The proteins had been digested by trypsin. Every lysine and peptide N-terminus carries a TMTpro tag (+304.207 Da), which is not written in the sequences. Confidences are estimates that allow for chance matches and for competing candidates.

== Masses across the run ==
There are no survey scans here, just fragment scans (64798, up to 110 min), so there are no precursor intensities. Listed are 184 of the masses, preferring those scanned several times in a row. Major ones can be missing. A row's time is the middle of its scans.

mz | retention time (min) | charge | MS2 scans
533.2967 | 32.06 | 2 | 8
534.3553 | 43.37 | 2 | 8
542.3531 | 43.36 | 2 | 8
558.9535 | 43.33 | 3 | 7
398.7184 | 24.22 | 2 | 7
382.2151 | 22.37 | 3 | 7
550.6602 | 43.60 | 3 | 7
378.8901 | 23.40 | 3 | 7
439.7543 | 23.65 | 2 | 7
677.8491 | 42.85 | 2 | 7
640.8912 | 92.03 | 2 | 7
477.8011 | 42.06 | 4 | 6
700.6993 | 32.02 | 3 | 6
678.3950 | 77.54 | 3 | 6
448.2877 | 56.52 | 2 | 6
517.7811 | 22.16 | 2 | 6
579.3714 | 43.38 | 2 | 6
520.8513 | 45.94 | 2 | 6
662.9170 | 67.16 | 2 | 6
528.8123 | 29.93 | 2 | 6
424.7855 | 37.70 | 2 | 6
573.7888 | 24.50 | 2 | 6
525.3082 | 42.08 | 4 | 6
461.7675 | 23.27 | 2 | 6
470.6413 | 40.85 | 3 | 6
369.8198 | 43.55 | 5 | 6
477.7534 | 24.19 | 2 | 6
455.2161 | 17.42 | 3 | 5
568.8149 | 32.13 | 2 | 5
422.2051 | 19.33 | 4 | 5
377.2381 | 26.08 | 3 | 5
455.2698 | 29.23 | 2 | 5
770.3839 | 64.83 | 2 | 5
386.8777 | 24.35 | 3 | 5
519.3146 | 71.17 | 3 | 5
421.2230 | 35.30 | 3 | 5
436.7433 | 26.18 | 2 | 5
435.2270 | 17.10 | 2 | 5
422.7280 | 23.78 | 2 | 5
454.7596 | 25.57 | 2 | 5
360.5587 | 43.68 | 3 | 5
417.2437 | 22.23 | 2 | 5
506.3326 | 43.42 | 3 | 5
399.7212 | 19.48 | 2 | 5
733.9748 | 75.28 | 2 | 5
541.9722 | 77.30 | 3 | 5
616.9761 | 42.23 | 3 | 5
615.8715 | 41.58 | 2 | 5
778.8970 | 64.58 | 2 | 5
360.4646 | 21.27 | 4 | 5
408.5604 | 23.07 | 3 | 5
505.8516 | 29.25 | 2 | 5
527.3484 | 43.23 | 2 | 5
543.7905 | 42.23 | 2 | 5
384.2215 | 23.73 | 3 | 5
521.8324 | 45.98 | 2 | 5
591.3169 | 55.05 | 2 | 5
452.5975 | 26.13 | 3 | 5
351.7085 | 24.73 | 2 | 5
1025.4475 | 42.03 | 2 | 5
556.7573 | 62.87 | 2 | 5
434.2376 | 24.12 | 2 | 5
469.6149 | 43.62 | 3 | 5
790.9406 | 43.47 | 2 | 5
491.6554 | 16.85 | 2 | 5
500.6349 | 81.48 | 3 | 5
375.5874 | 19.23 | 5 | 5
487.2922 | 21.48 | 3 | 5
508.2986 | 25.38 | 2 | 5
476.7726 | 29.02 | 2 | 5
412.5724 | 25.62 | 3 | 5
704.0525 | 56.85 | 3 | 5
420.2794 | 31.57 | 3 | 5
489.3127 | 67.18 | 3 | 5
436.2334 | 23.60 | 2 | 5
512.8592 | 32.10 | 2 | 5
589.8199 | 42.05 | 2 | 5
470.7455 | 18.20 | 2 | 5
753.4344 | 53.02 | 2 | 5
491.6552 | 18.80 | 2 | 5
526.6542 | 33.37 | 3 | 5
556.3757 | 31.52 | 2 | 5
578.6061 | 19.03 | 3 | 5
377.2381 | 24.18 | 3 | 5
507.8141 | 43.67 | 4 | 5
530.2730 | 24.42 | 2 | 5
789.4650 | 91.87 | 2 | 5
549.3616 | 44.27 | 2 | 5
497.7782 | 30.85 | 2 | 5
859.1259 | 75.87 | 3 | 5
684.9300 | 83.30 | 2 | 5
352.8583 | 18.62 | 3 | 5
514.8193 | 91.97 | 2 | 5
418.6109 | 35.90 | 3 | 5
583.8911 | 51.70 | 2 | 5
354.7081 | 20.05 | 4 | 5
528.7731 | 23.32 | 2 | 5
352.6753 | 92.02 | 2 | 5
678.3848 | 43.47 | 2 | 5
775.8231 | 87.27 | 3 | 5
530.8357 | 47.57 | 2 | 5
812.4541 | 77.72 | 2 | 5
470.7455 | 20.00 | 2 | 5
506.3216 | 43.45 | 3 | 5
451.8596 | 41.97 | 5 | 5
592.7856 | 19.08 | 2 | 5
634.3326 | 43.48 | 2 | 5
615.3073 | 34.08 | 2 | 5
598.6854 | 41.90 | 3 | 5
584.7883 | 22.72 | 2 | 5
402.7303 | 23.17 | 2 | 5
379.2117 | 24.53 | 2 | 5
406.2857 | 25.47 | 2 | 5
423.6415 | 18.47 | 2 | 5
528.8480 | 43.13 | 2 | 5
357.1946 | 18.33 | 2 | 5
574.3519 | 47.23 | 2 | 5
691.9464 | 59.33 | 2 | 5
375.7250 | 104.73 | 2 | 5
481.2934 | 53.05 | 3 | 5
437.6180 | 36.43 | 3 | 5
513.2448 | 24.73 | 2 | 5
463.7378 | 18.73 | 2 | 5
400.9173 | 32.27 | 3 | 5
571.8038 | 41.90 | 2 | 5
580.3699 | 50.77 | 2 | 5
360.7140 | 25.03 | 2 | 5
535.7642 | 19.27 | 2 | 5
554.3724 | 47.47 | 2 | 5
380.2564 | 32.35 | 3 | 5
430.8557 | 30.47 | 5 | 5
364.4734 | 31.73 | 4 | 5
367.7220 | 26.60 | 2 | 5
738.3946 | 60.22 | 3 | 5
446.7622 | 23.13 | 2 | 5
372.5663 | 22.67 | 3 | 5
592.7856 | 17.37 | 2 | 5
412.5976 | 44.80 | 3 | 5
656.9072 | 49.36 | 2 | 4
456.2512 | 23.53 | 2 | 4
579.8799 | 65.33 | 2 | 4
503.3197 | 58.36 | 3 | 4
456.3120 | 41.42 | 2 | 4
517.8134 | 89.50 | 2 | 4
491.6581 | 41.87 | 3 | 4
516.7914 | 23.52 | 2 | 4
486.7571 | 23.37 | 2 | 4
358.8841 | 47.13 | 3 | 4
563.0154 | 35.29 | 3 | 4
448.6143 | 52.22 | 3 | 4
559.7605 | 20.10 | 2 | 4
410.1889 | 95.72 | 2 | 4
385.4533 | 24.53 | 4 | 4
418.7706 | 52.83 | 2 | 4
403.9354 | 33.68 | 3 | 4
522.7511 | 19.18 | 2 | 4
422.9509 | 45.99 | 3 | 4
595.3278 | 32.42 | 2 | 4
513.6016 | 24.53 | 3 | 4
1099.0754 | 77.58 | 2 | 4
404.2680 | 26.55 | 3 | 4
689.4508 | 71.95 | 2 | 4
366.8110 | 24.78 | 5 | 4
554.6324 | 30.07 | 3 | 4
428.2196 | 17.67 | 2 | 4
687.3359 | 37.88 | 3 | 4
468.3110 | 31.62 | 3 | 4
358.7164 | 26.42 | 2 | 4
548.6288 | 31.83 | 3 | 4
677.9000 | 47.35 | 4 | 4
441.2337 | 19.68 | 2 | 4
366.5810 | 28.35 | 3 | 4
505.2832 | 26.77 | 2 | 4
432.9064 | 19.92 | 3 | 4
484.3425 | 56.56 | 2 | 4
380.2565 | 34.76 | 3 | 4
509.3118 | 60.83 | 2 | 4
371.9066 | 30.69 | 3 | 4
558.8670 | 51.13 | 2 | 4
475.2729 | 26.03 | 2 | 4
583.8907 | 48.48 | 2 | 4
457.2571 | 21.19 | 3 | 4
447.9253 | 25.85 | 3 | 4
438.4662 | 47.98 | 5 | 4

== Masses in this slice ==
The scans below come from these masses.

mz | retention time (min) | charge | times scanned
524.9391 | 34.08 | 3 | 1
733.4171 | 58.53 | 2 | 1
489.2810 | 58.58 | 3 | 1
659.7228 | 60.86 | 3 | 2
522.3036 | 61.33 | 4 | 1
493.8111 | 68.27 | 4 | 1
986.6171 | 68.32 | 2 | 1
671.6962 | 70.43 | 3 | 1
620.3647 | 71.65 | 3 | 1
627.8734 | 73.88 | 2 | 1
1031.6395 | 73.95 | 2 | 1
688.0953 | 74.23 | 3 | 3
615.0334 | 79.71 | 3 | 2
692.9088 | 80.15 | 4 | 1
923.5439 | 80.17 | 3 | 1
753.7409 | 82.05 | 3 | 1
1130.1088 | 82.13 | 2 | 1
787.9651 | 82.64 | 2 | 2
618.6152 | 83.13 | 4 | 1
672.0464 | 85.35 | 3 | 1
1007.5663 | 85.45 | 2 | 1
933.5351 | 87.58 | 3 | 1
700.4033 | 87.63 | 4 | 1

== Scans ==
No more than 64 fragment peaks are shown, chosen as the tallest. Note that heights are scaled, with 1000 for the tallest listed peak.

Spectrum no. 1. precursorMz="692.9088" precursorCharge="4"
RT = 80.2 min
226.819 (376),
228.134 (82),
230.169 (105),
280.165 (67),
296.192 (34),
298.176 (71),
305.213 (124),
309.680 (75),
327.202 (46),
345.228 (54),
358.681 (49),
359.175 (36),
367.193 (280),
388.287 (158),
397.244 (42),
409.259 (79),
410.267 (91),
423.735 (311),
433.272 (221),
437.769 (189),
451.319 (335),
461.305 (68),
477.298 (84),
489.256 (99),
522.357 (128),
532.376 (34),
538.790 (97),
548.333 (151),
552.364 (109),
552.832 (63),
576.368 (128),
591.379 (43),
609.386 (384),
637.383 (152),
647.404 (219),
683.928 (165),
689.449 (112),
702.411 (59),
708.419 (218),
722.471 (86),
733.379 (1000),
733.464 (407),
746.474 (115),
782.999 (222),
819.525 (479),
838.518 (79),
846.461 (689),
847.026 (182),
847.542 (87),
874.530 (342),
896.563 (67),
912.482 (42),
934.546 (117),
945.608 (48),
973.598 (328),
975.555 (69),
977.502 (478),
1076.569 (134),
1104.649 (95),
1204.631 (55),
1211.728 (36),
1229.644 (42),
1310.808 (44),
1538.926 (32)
Proposed peptides:
#1 QGQDLMVQVVKDPLGTK	0.99
Assignments: 451.319 = y1; 552.364 = y2; 609.386 = y3; 722.471 = y4; 819.525 = y5; 410.267 = y5^2+; 934.546 = y6; 683.928 = y7^2+; 733.464 = y8^2+; 782.999 = y9^2+; 847.026 = y10^2+; 896.563 = y11^2+; 433.272 = b1; 733.379 = b4; 846.461 = b5; 977.502 = b6; 1076.569 = b7; 1204.631 = b8; 975.555 = b12^2+; 591.379 = y3-H2O; 296.192 = y3-H2O^2+; 838.518 = y10-NH3^2+; 228.134 = int. VQ; 327.202 = int. VQV; 359.175 = int. MVQ; 532.376 = int. VK; 548.333 = int. KD; 647.404 = int. VKD; 746.474 = int. VVKD; 305.213 = whole tag

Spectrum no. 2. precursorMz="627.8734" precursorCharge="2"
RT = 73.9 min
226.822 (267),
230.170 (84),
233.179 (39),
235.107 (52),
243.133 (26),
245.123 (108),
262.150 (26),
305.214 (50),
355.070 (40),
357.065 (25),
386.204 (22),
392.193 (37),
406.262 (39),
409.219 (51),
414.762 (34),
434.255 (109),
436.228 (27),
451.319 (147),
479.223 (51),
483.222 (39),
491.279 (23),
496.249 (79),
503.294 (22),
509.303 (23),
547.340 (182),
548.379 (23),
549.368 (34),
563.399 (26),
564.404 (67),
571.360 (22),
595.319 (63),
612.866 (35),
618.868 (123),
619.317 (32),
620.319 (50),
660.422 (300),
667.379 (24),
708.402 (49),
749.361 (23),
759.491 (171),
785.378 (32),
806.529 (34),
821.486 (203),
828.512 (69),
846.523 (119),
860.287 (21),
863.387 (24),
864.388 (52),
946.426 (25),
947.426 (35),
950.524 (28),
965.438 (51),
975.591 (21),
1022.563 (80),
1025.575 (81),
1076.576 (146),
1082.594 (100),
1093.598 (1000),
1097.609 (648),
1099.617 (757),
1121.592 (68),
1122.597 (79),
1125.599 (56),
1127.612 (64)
Proposed peptides:
#1 ELLVSFSR	0.99
Assignments: 262.150 = y2; 409.219 = y3; 496.249 = y4; 595.319 = y5; 708.402 = y6; 821.486 = y7; 434.255 = b1; 547.340 = b2; 660.422 = b3; 759.491 = b4; 846.523 = b5; 245.123 = y2-NH3; 392.193 = y3-NH3; 479.223 = y4-NH3; 828.512 = b5-H2O; 406.262 = a1; 618.868 = prec-H2O^2+; 305.214 = whole tag
Likely interfering peptide: DAEEDTIEILK/3 at m/z 628.69, with 451.319 = y1; 491.279 = b2; 564.404 = y2; 620.319 = b3; 749.361 = b4; 806.529 = y4; 864.388 = b5; 965.438 = b6

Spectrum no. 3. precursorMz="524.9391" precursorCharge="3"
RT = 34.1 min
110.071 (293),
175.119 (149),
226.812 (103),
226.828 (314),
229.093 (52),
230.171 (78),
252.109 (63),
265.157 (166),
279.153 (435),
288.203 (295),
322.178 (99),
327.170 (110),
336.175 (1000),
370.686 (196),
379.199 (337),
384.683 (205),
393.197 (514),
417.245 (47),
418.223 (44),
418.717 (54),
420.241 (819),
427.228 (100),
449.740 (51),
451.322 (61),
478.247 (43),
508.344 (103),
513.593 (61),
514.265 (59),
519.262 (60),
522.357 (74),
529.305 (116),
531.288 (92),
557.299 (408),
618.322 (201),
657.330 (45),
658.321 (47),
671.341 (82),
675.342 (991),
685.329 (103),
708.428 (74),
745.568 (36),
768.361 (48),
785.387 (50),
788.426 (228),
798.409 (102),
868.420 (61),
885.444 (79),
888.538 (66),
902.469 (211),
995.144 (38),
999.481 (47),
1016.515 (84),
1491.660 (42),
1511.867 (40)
Proposed peptides:
#1 DHNNLGSNELR	0.99
Assignments: 175.119 = y1; 288.203 = y2; 417.245 = y3; 531.288 = y4; 618.322 = y5; 675.342 = y6; 788.426 = y7; 902.469 = y8; 1016.515 = y9; 420.241 = b1; 557.299 = b2; 279.153 = b2^2+; 671.341 = b3; 336.175 = b3^2+; 785.387 = b4; 393.197 = b4^2+; 449.740 = b5^2+; 478.247 = b6^2+; 514.265 = y4-NH3; 657.330 = y6-H2O; 658.321 = y6-NH3; 885.444 = y8-NH3; 999.481 = y9-NH3; 327.170 = b3-H2O^2+; 768.361 = b4-NH3; 384.683 = b4-NH3^2+; 529.305 = a2; 519.262 = prec-NH3^3+; 229.093 = int. NN; 252.109 = int. HN; 110.071 = Imm-H

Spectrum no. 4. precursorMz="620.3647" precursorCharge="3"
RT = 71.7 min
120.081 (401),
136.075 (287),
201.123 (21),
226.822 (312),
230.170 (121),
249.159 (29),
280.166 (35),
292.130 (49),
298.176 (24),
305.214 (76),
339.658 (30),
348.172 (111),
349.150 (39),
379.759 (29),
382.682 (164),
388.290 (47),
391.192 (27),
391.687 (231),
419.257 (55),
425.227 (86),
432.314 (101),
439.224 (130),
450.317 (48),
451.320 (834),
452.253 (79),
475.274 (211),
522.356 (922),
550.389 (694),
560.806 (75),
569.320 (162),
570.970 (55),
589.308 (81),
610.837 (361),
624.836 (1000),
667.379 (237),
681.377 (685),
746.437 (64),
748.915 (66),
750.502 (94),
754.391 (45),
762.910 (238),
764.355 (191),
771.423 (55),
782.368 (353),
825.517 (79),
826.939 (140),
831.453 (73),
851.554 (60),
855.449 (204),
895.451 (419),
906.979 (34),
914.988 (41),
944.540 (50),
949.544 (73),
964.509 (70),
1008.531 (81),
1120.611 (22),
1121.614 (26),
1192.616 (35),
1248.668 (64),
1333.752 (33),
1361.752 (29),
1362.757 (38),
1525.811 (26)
Proposed peptides:
#1 M(+15.99)QDSILTTVVK	0.99
Assignments: 451.320 = y1; 550.389 = y2; 750.502 = y4; 851.554 = y5; 452.253 = b1; 782.368 = b4; 895.451 = b5; 1008.531 = b6; 764.355 = b4-H2O; 831.453 = b5-CH4SO; 944.540 = b6-CH4SO; 1192.616 = b8-H2O; 305.214 = whole tag
Likely interfering peptide: RYPLDNGQLYQGFVAK/4 at m/z 620.10, with 522.356 = y2; 825.517 = y5; 949.544 = b5; 1120.611 = b7; 1248.668 = b8; 1361.752 = b9

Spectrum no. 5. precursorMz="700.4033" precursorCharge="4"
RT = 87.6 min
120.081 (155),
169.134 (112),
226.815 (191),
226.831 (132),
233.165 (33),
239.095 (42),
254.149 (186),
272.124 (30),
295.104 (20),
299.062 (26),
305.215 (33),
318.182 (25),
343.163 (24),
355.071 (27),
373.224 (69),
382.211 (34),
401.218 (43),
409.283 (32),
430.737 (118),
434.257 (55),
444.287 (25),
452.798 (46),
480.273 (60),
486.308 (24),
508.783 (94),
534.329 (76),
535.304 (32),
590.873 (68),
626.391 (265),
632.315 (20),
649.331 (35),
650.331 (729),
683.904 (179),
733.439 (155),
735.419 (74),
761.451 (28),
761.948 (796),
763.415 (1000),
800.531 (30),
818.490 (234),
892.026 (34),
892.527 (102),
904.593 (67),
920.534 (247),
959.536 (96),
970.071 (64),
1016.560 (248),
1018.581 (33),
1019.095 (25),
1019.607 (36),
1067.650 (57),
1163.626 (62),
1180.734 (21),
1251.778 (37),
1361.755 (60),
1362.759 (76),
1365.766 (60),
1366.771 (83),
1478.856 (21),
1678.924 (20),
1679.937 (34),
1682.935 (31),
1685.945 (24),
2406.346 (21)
Proposed peptides:
#1 ETDLPVGFIGVDALYSPIRK	0.99
Assignments: 409.283 = y4^2+; 904.593 = y5; 452.798 = y5^2+; 1067.650 = y6; 534.329 = y6^2+; 1180.734 = y7; 590.873 = y7^2+; 1251.778 = y8; 626.391 = y8^2+; 683.904 = y9^2+; 733.439 = y10^2+; 761.948 = y11^2+; 818.490 = y12^2+; 892.026 = y13^2+; 920.534 = y14^2+; 970.071 = y15^2+; 434.257 = b1; 535.304 = b2; 650.331 = b3; 763.415 = b4; 959.536 = b6; 1016.560 = b7; 1163.626 = b8; 800.531 = y4-NH3; 444.287 = y5-NH3^2+; 632.315 = b3-H2O; 735.419 = a4; 254.149 = int. PVG; 272.124 = int. GVD; 318.182 = int. GFI; 343.163 = int. GVDA; 401.218 = int. PVGF; 120.081 = Imm-F; 305.215 = whole tag

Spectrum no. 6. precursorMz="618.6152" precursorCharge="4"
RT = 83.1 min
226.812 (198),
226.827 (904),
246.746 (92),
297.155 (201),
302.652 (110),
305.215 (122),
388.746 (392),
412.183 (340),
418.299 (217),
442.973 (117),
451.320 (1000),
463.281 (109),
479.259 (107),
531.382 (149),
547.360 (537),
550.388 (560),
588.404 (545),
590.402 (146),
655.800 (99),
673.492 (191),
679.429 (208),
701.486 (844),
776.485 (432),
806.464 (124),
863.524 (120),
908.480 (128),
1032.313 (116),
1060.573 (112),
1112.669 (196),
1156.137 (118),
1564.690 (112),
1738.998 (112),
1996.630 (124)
Proposed peptides:
#1 LLGLPAQDPAAGSLSPEVK	0.99
Assignments: 451.320 = y1; 550.388 = y2; 679.429 = y3; 776.485 = y4; 388.746 = y4^2+; 863.524 = y5; 418.299 = b1; 531.382 = b2; 588.404 = b3; 701.486 = b4; 1112.669 = b8; 673.492 = a4; 297.155 = int. PAQ; 412.183 = int. PAQD; 305.215 = whole tag

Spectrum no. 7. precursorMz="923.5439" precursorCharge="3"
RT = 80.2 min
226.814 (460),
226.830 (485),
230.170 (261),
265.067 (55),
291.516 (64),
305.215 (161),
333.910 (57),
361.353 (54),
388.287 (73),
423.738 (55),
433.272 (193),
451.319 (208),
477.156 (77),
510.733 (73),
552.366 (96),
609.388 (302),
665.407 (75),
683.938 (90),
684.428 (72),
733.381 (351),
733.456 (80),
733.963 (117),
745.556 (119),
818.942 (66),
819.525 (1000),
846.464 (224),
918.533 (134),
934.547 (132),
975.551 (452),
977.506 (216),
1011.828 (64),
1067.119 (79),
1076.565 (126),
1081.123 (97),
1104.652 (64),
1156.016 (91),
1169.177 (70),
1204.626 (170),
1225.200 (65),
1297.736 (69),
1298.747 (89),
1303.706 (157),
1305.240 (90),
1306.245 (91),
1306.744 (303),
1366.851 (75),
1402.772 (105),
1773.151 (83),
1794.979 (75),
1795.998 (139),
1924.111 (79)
Same neutral mass as scan 1, at another charge and at about the same time. Recurring here: that scan's b12^2+, y1, y2, y3, y5, y6, y7^2+ and y8^2+.
Proposed peptides:
#1 QGQDLMVQVVKDPLGTK	0.99
Assignments: 451.319 = y1; 552.366 = y2; 609.388 = y3; 819.525 = y5; 934.547 = y6; 1366.851 = y7; 683.938 = y7^2+; 733.456 = y8^2+; 433.272 = b1; 733.381 = b4; 846.464 = b5; 977.506 = b6; 1076.565 = b7; 1204.626 = b8; 1303.706 = b9; 1402.772 = b10; 975.551 = b12^2+; 1067.119 = y14-H2O^2+; 305.215 = whole tag; 733.963 = y8^2+ iso1

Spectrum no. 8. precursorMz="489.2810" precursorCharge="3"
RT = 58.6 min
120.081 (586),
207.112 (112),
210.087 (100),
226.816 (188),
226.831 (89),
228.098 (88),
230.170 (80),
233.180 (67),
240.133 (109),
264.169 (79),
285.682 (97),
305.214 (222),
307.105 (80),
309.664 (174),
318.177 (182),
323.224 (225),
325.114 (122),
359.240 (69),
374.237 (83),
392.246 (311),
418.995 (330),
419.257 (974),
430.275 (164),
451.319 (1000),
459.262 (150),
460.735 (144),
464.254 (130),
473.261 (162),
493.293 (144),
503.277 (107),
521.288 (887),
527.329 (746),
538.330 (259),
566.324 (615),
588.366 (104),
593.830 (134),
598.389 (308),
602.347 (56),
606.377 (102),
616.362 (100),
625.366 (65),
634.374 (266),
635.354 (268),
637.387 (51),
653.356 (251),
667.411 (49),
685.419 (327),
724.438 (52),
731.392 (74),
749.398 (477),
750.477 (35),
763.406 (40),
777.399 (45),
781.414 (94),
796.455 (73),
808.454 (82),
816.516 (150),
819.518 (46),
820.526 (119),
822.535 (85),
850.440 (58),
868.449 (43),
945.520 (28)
Proposed peptides:
#1 NFSQSFK	0.99
Assignments: 451.319 = y1; 598.389 = y2; 685.419 = y3; 419.257 = b1; 566.324 = b2; 653.356 = b3; 781.414 = b4; 868.449 = b5; 667.411 = y3-H2O; 796.455 = y4-NH3; 763.406 = b4-H2O; 850.440 = b5-H2O; 538.330 = a2; 625.366 = a3; 120.081 = Imm-F; 305.214 = whole tag

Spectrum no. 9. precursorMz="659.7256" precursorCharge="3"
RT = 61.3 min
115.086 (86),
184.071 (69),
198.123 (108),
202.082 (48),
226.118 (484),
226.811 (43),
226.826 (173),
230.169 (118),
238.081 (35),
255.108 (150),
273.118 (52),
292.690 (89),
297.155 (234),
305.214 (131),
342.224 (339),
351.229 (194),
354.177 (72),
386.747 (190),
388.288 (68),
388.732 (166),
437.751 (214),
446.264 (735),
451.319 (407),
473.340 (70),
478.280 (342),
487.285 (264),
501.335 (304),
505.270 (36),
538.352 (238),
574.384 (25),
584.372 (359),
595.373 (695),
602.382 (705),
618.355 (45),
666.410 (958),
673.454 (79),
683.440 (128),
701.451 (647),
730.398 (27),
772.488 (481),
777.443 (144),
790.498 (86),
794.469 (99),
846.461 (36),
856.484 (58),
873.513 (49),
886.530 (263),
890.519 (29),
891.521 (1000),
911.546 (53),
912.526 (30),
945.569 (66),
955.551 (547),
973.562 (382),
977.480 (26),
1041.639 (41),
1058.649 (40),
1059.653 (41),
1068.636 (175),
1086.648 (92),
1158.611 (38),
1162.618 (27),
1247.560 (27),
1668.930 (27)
Proposed peptides:
#1 PVTVANSIPQAGSK	0.99
Assignments: 451.319 = y1; 538.352 = y2; 595.373 = y3; 666.410 = y4; 794.469 = y5; 891.521 = y6; 446.264 = y6^2+; 501.335 = b2; 602.382 = b3; 701.451 = b4; 772.488 = b5; 886.530 = b6; 973.562 = b7; 1086.648 = b8; 777.443 = y5-NH3; 388.732 = y5-H2O^2+; 873.513 = y6-H2O; 437.751 = y6-NH3^2+; 584.372 = b3-H2O; 683.440 = b4-H2O; 955.551 = b7-H2O; 1068.636 = b8-H2O; 473.340 = a2; 574.384 = a3; 673.454 = a4; 945.569 = a7; 1058.649 = a8; 184.071 = int. NS-H2O; 198.123 = int. PQ-CO; 202.082 = int. NS; 226.118 = int. PQ; 255.108 = int. ANS-H2O; 273.118 = int. ANS; 297.155 = int. PQA; 354.177 = int. PQAG; 305.214 = whole tag; 1059.653 = a8 iso1

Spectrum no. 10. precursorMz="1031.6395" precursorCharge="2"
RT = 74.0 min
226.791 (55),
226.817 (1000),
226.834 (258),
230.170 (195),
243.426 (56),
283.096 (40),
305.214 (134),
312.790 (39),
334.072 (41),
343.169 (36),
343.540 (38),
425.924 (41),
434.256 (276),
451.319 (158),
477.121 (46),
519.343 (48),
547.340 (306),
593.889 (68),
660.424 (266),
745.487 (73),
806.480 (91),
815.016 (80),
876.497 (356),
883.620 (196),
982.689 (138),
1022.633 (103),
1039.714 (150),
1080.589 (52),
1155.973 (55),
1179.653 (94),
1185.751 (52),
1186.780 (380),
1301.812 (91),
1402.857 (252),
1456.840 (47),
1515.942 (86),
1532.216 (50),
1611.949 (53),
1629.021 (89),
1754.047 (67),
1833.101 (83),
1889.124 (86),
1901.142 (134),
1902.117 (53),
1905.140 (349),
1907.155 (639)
Proposed peptides:
#1 ELITDFGVKK	0.99
Assignments: 451.319 = y1; 883.620 = y2; 982.689 = y3; 1039.714 = y4; 1186.780 = y5; 593.889 = y5^2+; 1301.812 = y6; 1402.857 = y7; 1515.942 = y8; 1629.021 = y9; 815.016 = y9^2+; 434.256 = b1; 547.340 = b2; 660.424 = b3; 876.497 = b5; 1080.589 = b7; 1179.653 = b8; 1611.949 = b9; 806.480 = b9^2+; 519.343 = a2; 1022.633 = prec-H2O^2+; 305.214 = whole tag

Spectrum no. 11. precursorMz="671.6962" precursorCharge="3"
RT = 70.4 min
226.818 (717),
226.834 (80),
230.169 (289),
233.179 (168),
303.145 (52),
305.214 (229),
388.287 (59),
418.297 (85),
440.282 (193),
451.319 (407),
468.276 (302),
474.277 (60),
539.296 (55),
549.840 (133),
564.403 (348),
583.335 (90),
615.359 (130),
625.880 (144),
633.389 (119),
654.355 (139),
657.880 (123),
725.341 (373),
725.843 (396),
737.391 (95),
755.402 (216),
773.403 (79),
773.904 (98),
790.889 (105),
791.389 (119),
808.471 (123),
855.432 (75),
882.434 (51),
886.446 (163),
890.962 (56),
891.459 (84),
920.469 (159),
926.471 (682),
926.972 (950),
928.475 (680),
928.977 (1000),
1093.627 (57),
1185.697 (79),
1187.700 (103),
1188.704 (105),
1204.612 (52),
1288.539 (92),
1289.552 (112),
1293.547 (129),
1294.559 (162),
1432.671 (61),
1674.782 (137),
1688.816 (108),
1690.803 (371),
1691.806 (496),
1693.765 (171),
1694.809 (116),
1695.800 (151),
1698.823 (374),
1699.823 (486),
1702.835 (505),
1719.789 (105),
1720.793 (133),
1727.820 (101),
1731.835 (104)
Proposed peptides:
#1 YWTMYREDLK	0.99
Assignments: 451.319 = y1; 564.403 = y2; 808.471 = y4; 773.403 = y9^2+; 468.276 = b1; 654.355 = b2; 755.402 = b3; 886.446 = b4; 725.341 = b8^2+; 474.277 = y5-NH3^2+; 737.391 = b3-H2O; 440.282 = a1; 305.214 = whole tag; 725.843 = b8^2+ iso1; 773.904 = y9^2+ iso1

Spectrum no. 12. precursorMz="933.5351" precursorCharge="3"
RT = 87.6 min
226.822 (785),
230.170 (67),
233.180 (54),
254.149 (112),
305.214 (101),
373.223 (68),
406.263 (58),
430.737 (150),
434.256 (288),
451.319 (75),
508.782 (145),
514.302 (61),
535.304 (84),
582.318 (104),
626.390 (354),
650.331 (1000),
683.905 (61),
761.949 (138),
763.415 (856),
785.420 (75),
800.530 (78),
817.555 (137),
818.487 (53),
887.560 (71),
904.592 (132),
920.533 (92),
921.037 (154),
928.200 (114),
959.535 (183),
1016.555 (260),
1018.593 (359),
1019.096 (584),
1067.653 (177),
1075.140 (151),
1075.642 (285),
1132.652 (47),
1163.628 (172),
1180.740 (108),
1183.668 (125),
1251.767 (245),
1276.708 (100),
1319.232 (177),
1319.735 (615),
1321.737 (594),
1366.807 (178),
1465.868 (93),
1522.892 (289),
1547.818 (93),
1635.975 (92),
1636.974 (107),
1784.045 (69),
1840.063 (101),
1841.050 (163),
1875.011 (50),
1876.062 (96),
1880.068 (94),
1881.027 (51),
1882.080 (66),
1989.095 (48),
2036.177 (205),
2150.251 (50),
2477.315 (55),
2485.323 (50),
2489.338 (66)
The same neutral mass as scan 5, in a different charge state and at about the same time. Shared peaks include scan 5's y6, y7, y8, y8^2+, y9^2+, y11^2+, y12^2+ and y14^2+.
Proposed peptides:
#1 ETDLPVGFIGVDALYSPIRK	0.99
Assignments: 451.319 = y1; 817.555 = y4; 904.592 = y5; 1067.653 = y6; 1180.740 = y7; 1251.767 = y8; 626.390 = y8^2+; 1366.807 = y9; 683.905 = y9^2+; 1465.868 = y10; 1522.892 = y11; 761.949 = y11^2+; 1635.975 = y12; 818.487 = y12^2+; 1840.063 = y14; 920.533 = y14^2+; 2036.177 = y16; 1018.593 = y16^2+; 1075.140 = y17^2+; 1132.652 = y18^2+; 434.256 = b1; 535.304 = b2; 650.331 = b3; 763.415 = b4; 959.535 = b6; 1016.555 = b7; 1163.628 = b8; 1276.708 = b9; 1547.818 = b12; 800.530 = y4-NH3; 887.560 = y5-NH3; 406.263 = a1; 254.149 = int. PVG; 514.302 = int. PVGFI; 305.214 = whole tag; 921.037 = y14^2+ iso1; 1019.096 = y16^2+ iso1; 1075.642 = y17^2+ iso1; 1636.974 = y12 iso1

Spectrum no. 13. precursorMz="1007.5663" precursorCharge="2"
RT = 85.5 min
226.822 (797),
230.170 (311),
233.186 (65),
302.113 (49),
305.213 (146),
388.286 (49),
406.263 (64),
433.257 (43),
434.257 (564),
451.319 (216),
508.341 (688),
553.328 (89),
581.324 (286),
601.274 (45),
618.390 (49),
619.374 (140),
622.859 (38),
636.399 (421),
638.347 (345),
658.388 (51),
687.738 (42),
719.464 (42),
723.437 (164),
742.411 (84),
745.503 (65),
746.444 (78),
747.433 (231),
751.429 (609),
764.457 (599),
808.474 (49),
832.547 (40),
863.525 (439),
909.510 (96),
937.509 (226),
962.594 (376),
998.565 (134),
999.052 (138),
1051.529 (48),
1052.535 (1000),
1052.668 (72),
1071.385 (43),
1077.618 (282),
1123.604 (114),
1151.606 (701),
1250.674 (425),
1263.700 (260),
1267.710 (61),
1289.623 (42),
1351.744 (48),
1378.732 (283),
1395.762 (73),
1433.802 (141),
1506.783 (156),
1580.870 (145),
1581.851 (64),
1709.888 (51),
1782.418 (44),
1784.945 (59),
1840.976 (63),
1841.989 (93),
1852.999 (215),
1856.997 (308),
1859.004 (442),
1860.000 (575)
Proposed peptides:
#1 EFGLWDVVQQGK	0.99
Assignments: 451.319 = y1; 508.341 = y2; 636.399 = y3; 764.457 = y4; 863.525 = y5; 962.594 = y6; 1077.618 = y7; 1263.700 = y8; 1433.802 = y10; 1580.870 = y11; 434.257 = b1; 581.324 = b2; 638.347 = b3; 751.429 = b4; 937.509 = b5; 1052.535 = b6; 1151.606 = b7; 1250.674 = b8; 1378.732 = b9; 1506.783 = b10; 618.390 = y3-H2O; 619.374 = y3-NH3; 746.444 = y4-H2O; 747.433 = y4-NH3; 406.263 = a1; 553.328 = a2; 723.437 = a4; 909.510 = a5; 1123.604 = a7; 998.565 = prec-H2O^2+; 999.052 = prec-NH3^2+; 302.113 = int. WD; 305.213 = whole tag

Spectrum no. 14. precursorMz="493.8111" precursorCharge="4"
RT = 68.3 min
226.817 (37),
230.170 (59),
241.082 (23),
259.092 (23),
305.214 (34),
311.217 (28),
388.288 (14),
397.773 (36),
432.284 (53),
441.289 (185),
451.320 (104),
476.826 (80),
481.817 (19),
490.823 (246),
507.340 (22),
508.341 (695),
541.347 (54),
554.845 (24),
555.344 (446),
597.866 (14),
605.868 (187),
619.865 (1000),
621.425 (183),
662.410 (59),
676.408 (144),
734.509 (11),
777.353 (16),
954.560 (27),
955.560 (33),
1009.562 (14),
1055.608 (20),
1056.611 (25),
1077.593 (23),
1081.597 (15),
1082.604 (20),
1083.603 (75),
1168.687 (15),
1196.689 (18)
Proposed peptides:
#1 GKSVEEILGK	0.99
Assignments: 451.320 = y1; 508.341 = y2; 621.425 = y3; 311.217 = y3^2+; 734.509 = y4; 432.284 = y5^2+; 397.773 = b2^2+; 441.289 = b3^2+; 490.823 = b4^2+; 555.344 = b5^2+; 619.865 = b6^2+; 676.408 = b7^2+; 481.817 = b4-H2O^2+; 241.082 = int. EE-H2O; 259.092 = int. EE; 305.214 = whole tag

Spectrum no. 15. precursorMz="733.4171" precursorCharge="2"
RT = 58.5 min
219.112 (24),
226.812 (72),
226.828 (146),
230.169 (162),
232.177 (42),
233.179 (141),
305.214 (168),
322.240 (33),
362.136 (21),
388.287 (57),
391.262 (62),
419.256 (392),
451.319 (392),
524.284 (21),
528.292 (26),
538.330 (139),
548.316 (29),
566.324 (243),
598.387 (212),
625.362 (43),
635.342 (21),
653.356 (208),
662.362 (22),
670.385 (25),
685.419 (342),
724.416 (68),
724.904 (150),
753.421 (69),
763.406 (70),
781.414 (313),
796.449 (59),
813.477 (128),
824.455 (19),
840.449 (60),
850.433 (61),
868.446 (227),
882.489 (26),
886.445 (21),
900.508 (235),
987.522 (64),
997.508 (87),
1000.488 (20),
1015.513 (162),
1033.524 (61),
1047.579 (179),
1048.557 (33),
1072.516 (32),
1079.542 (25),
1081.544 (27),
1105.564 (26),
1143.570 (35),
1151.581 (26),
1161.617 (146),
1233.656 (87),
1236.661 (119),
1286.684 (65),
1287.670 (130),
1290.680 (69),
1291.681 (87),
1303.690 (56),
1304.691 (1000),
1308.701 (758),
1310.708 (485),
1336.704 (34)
The same neutral mass as scan 8, in a different charge state and at about the same time. Recurring here: scan 8's b1, b2, b3, b4, b5, y1, y2 and y3.
Proposed peptides:
#1 NFSQSFK	0.99
Assignments: 451.319 = y1; 598.387 = y2; 685.419 = y3; 813.477 = y4; 900.508 = y5; 1047.579 = y6; 419.256 = b1; 566.324 = b2; 653.356 = b3; 781.414 = b4; 868.446 = b5; 1015.513 = b6; 796.449 = y4-NH3; 548.316 = b2-H2O; 635.342 = b3-H2O; 763.406 = b4-H2O; 850.433 = b5-H2O; 997.508 = b6-H2O; 391.262 = a1; 538.330 = a2; 625.362 = a3; 753.421 = a4; 840.449 = a5; 987.522 = a6; 724.416 = prec-H2O^2+; 724.904 = prec-NH3^2+; 305.214 = whole tag

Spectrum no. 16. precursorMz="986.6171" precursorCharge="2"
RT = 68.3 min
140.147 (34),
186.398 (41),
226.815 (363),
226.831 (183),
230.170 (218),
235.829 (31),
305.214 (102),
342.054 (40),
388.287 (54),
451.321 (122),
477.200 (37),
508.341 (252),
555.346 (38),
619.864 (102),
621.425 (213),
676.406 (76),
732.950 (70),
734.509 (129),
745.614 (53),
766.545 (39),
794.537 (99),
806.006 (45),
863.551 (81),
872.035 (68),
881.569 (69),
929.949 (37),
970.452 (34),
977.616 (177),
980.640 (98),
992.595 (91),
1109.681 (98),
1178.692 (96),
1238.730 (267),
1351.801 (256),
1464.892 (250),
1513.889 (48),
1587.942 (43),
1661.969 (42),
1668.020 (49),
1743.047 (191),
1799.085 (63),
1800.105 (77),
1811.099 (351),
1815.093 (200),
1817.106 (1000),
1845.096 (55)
The same neutral mass as scan 14, in a different charge state and at about the same time. Shared peaks include that scan's b5^2+, b6^2+, b7^2+, y1, y2, y3 and y4.
Proposed peptides:
#1 GKSVEEILGK	0.99
Assignments: 451.321 = y1; 508.341 = y2; 621.425 = y3; 734.509 = y4; 863.551 = y5; 992.595 = y6; 1178.692 = y8; 806.006 = y9^2+; 794.537 = b2; 881.569 = b3; 980.640 = b4; 1109.681 = b5; 555.346 = b5^2+; 1238.730 = b6; 619.864 = b6^2+; 1351.801 = b7; 676.406 = b7^2+; 1464.892 = b8; 732.950 = b8^2+; 766.545 = a2; 977.616 = prec-H2O^2+; 305.214 = whole tag

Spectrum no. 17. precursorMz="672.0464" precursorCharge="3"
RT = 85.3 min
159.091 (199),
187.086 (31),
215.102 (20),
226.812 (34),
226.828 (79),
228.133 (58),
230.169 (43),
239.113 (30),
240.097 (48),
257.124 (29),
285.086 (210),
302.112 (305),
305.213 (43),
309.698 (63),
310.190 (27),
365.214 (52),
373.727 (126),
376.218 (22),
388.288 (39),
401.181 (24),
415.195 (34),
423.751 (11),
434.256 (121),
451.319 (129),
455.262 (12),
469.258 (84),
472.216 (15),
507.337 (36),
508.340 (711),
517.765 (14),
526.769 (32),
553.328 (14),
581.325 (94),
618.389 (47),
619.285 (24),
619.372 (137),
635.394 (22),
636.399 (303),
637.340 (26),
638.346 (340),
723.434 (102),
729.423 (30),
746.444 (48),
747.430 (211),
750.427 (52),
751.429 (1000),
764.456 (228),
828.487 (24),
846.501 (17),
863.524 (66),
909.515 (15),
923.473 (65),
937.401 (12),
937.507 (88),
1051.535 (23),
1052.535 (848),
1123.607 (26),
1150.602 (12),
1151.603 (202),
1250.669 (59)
The same neutral mass as scan 13, in a different charge state and at about the same time. The peaks in common include that scan's b6, b7, b8, y1, y2, y3, y4 and y5.
Proposed peptides:
#1 EFGLWDVVQQGK	0.99
Assignments: 451.319 = y1; 508.340 = y2; 636.399 = y3; 764.456 = y4; 863.524 = y5; 434.256 = b1; 581.325 = b2; 638.346 = b3; 751.429 = b4; 937.507 = b5; 1052.535 = b6; 1151.603 = b7; 1250.669 = b8; 618.389 = y3-H2O; 619.372 = y3-NH3; 310.190 = y3-NH3^2+; 746.444 = y4-H2O; 747.430 = y4-NH3; 846.501 = y5-NH3; 423.751 = y5-NH3^2+; 553.328 = a2; 723.434 = a4; 909.515 = a5; 1123.607 = a7; 215.102 = int. DV; 228.133 = int. VQ; 257.124 = int. QQ; 302.112 = int. WD; 401.181 = int. WDV; 415.195 = int. LWD; 455.262 = int. VVQQ; 472.216 = int. GLWD; 159.091 = Imm-W; 305.213 = whole tag

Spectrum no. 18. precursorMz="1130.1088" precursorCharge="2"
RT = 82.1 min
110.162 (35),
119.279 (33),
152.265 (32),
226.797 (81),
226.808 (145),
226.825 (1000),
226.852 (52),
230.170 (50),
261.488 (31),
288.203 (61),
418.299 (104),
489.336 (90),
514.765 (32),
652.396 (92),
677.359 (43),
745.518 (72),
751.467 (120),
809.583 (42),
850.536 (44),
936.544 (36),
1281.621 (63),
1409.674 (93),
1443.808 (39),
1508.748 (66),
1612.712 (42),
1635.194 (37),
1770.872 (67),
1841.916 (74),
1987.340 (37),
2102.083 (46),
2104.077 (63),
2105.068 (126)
Proposed peptides:
#1 IAYVVQTNGGQFPYELR	0.99
Assignments: 288.203 = y2; 677.359 = y5; 1281.621 = y11; 1409.674 = y12; 1508.748 = y13; 1770.872 = y15; 1841.916 = y16; 418.299 = b1; 489.336 = b2; 652.396 = b3; 751.467 = b4; 850.536 = b5

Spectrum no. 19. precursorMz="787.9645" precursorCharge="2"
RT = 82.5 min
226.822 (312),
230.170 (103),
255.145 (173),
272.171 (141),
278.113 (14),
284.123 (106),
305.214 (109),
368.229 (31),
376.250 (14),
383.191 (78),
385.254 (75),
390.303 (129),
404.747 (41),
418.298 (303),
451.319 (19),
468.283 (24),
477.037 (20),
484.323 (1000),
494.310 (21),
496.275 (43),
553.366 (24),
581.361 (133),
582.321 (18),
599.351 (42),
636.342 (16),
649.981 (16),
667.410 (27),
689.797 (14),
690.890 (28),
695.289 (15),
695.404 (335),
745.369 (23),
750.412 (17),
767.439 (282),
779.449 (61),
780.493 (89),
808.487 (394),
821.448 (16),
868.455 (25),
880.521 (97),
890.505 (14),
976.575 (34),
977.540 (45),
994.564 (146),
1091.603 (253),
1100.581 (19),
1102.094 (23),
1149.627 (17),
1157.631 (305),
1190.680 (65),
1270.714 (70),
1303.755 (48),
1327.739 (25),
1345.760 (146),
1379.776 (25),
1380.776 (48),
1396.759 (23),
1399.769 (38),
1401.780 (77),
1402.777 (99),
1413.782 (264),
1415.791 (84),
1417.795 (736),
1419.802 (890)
Proposed peptides:
#1 LYNLPADVLPR	0.99
Assignments: 272.171 = y2; 385.254 = y3; 484.323 = y4; 599.351 = y5; 767.439 = y7; 880.521 = y8; 994.564 = y9; 1157.631 = y10; 418.298 = b1; 581.361 = b2; 695.404 = b3; 808.487 = b4; 976.575 = b6; 1091.603 = b7; 1190.680 = b8; 1303.755 = b9; 255.145 = y2-NH3; 368.229 = y3-NH3; 582.321 = y5-NH3; 750.412 = y7-NH3; 977.540 = y9-NH3; 390.303 = a1; 553.366 = a2; 667.410 = a3; 780.493 = a4; 779.449 = prec-NH3^2+; 278.113 = int. YN; 284.123 = int. PAD; 383.191 = int. PADV; 496.275 = int. PADVL; 305.214 = whole tag

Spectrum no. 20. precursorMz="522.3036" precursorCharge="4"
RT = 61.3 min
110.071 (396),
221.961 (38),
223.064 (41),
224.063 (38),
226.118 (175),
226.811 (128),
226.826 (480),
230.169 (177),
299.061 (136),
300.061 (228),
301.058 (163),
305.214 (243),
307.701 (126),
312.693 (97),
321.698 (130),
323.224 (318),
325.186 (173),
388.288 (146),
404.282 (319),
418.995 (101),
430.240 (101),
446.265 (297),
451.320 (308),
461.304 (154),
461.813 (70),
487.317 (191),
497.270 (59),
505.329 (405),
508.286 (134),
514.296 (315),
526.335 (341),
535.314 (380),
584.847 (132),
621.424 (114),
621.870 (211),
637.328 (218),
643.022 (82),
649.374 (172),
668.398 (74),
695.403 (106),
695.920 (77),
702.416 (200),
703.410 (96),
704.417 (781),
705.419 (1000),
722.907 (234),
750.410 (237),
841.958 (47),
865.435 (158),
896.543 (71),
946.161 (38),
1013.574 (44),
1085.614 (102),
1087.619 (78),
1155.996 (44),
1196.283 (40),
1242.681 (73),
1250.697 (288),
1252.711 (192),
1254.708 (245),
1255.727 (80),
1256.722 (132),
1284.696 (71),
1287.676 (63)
Proposed peptides:
#1 VTHFKDIEVYAR	0.99
Assignments: 508.286 = y4; 637.328 = y5; 750.410 = y6; 865.435 = y7; 649.374 = y8^2+; 722.907 = y9^2+; 841.958 = y11^2+; 404.282 = b1; 505.329 = b2; 321.698 = b3^2+; 446.265 = b6^3+; 487.317 = b2-H2O; 312.693 = b3-H2O^2+; 695.403 = int. FKD; 110.071 = Imm-H; 305.214 = whole tag

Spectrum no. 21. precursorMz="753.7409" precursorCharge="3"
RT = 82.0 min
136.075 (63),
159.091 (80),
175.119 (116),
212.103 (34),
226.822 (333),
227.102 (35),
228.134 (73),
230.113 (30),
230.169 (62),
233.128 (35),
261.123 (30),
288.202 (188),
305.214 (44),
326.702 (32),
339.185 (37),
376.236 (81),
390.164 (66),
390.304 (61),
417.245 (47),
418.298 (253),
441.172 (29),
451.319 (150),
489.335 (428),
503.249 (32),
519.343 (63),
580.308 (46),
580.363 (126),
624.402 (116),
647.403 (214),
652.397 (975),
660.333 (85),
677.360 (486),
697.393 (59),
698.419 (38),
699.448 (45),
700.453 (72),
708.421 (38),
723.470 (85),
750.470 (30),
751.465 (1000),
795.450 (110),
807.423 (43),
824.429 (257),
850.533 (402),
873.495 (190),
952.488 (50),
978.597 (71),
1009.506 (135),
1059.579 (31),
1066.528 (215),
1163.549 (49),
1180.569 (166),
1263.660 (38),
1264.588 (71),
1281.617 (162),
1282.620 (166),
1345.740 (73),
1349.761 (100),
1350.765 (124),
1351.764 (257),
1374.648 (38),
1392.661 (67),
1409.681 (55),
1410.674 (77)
The same neutral mass as scan 18, at another charge and at about the same time. Shared peaks include that scan's b2, b3, b4, b5, y2, y5, y11 and y12.
Proposed peptides:
#1 IAYVVQTNGGQFPYELR	0.99
Assignments: 175.119 = y1; 288.202 = y2; 417.245 = y3; 580.308 = y4; 677.360 = y5; 339.185 = y5^2+; 824.429 = y6; 952.488 = y7; 1009.506 = y8; 1066.528 = y9; 1180.569 = y10; 1281.617 = y11; 1409.681 = y12; 418.298 = b1; 489.335 = b2; 652.397 = b3; 751.465 = b4; 850.533 = b5; 978.597 = b6; 660.333 = y5-NH3; 1163.549 = y10-NH3; 1264.588 = y11-NH3; 1392.661 = y12-NH3; 390.304 = a1; 624.402 = a3; 723.470 = a4; 212.103 = int. QT-H2O; 228.134 = int. VQ; 230.113 = int. QT; 233.128 = int. PY-CO; 261.123 = int. PY; 390.164 = int. PYE; 503.249 = int. PYEL; 136.075 = Imm-Y; 305.214 = whole tag; 1282.620 = y11 iso1; 1410.674 = y12 iso1

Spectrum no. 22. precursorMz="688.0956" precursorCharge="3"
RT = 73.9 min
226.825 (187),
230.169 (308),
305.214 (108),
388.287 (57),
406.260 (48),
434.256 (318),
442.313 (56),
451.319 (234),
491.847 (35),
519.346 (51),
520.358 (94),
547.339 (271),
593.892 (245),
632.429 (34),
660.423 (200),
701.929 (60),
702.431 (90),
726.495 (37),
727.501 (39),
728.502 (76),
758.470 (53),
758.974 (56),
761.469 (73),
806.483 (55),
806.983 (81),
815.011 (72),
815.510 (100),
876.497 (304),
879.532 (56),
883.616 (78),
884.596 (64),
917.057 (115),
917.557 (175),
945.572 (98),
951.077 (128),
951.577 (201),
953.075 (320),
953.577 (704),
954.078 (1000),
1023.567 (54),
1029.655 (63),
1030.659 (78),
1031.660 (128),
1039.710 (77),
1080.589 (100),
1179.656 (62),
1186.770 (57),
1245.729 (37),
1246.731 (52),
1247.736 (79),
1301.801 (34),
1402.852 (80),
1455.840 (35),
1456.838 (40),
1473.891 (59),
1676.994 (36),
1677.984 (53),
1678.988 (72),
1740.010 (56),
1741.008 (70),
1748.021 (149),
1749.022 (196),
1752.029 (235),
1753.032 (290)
Same neutral mass as scan 10, at another charge and at about the same time. Recurring here: scan 10's y1, y2, y4, y5, y5^2+, y6, y7 and y9^2+.
Proposed peptides:
#1 ELITDFGVKK	0.99
Assignments: 451.319 = y1; 883.616 = y2; 442.313 = y2^2+; 491.847 = y3^2+; 1039.710 = y4; 520.358 = y4^2+; 1186.770 = y5; 593.892 = y5^2+; 1301.801 = y6; 1402.852 = y7; 701.929 = y7^2+; 758.470 = y8^2+; 815.011 = y9^2+; 434.256 = b1; 547.339 = b2; 660.423 = b3; 761.469 = b4; 876.497 = b5; 1023.567 = b6; 1080.589 = b7; 1179.656 = b8; 806.483 = b9^2+; 406.260 = a1; 519.346 = a2; 632.429 = a3; 305.214 = whole tag; 702.431 = y7^2+ iso1; 758.974 = y8^2+ iso1; 806.983 = b9^2+ iso1; 815.510 = y9^2+ iso1

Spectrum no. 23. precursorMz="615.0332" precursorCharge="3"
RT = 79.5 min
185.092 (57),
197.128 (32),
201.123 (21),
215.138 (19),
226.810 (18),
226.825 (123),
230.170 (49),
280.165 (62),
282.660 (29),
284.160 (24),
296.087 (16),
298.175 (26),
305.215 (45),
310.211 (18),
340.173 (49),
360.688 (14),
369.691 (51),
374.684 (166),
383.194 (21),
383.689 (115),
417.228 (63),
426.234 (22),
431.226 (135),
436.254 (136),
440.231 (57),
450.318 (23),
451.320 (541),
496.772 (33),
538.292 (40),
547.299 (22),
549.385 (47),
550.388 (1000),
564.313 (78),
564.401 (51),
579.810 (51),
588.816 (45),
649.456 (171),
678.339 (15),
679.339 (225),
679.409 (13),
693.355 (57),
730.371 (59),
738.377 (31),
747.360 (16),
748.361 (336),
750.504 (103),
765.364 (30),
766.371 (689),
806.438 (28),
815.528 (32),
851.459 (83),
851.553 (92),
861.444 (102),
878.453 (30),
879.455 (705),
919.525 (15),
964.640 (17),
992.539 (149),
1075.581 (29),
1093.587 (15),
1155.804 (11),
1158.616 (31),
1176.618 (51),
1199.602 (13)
Relative to scan 4, the neutral mass is about 15.99 Da lighter. The peaks in common include that scan's y1, y2, y4 and y5. Moved by the same mass: scan 4's b1 to 436.254, b4 to 766.371, b5 to 879.455, b6 to 992.539.
Proposed peptides:
#1 MQDSILTTVVK	0.99
Assignments: 451.320 = y1; 550.388 = y2; 649.456 = y3; 750.504 = y4; 851.553 = y5; 964.640 = y6; 436.254 = b1; 564.313 = b2; 679.339 = b3; 766.371 = b4; 879.455 = b5; 992.539 = b6; 1093.587 = b7; 748.361 = b4-H2O; 861.444 = b5-H2O; 1075.581 = b7-H2O; 1176.618 = b8-H2O; 738.377 = a4; 851.459 = a5; 197.128 = int. LT-H2O; 201.123 = int. SI; 215.138 = int. LT; 305.215 = whole tag

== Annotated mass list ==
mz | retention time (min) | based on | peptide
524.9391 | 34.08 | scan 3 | DHNNLGSNELR
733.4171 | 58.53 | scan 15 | NFSQSFK
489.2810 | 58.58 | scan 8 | NFSQSFK
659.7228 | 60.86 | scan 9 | PVTVANSIPQAGSK
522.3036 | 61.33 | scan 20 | VTHFKDIEVYAR
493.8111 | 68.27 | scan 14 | GKSVEEILGK
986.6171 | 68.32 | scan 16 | GKSVEEILGK
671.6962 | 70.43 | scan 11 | YWTMYREDLK
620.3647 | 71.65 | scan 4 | M(+15.99)QDSILTTVVK
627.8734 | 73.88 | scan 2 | ELLVSFSR
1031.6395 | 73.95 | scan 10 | ELITDFGVKK
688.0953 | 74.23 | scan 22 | ELITDFGVKK
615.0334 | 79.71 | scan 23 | MQDSILTTVVK
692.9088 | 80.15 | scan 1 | QGQDLMVQVVKDPLGTK
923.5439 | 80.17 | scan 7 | QGQDLMVQVVKDPLGTK
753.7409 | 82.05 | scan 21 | IAYVVQTNGGQFPYELR
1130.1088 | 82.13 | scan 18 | IAYVVQTNGGQFPYELR
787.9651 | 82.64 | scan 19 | LYNLPADVLPR
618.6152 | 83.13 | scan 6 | LLGLPAQDPAAGSLSPEVK
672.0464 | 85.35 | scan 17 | EFGLWDVVQQGK
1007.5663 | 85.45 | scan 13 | EFGLWDVVQQGK
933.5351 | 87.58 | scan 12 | ETDLPVGFIGVDALYSPIRK
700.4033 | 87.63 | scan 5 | ETDLPVGFIGVDALYSPIRK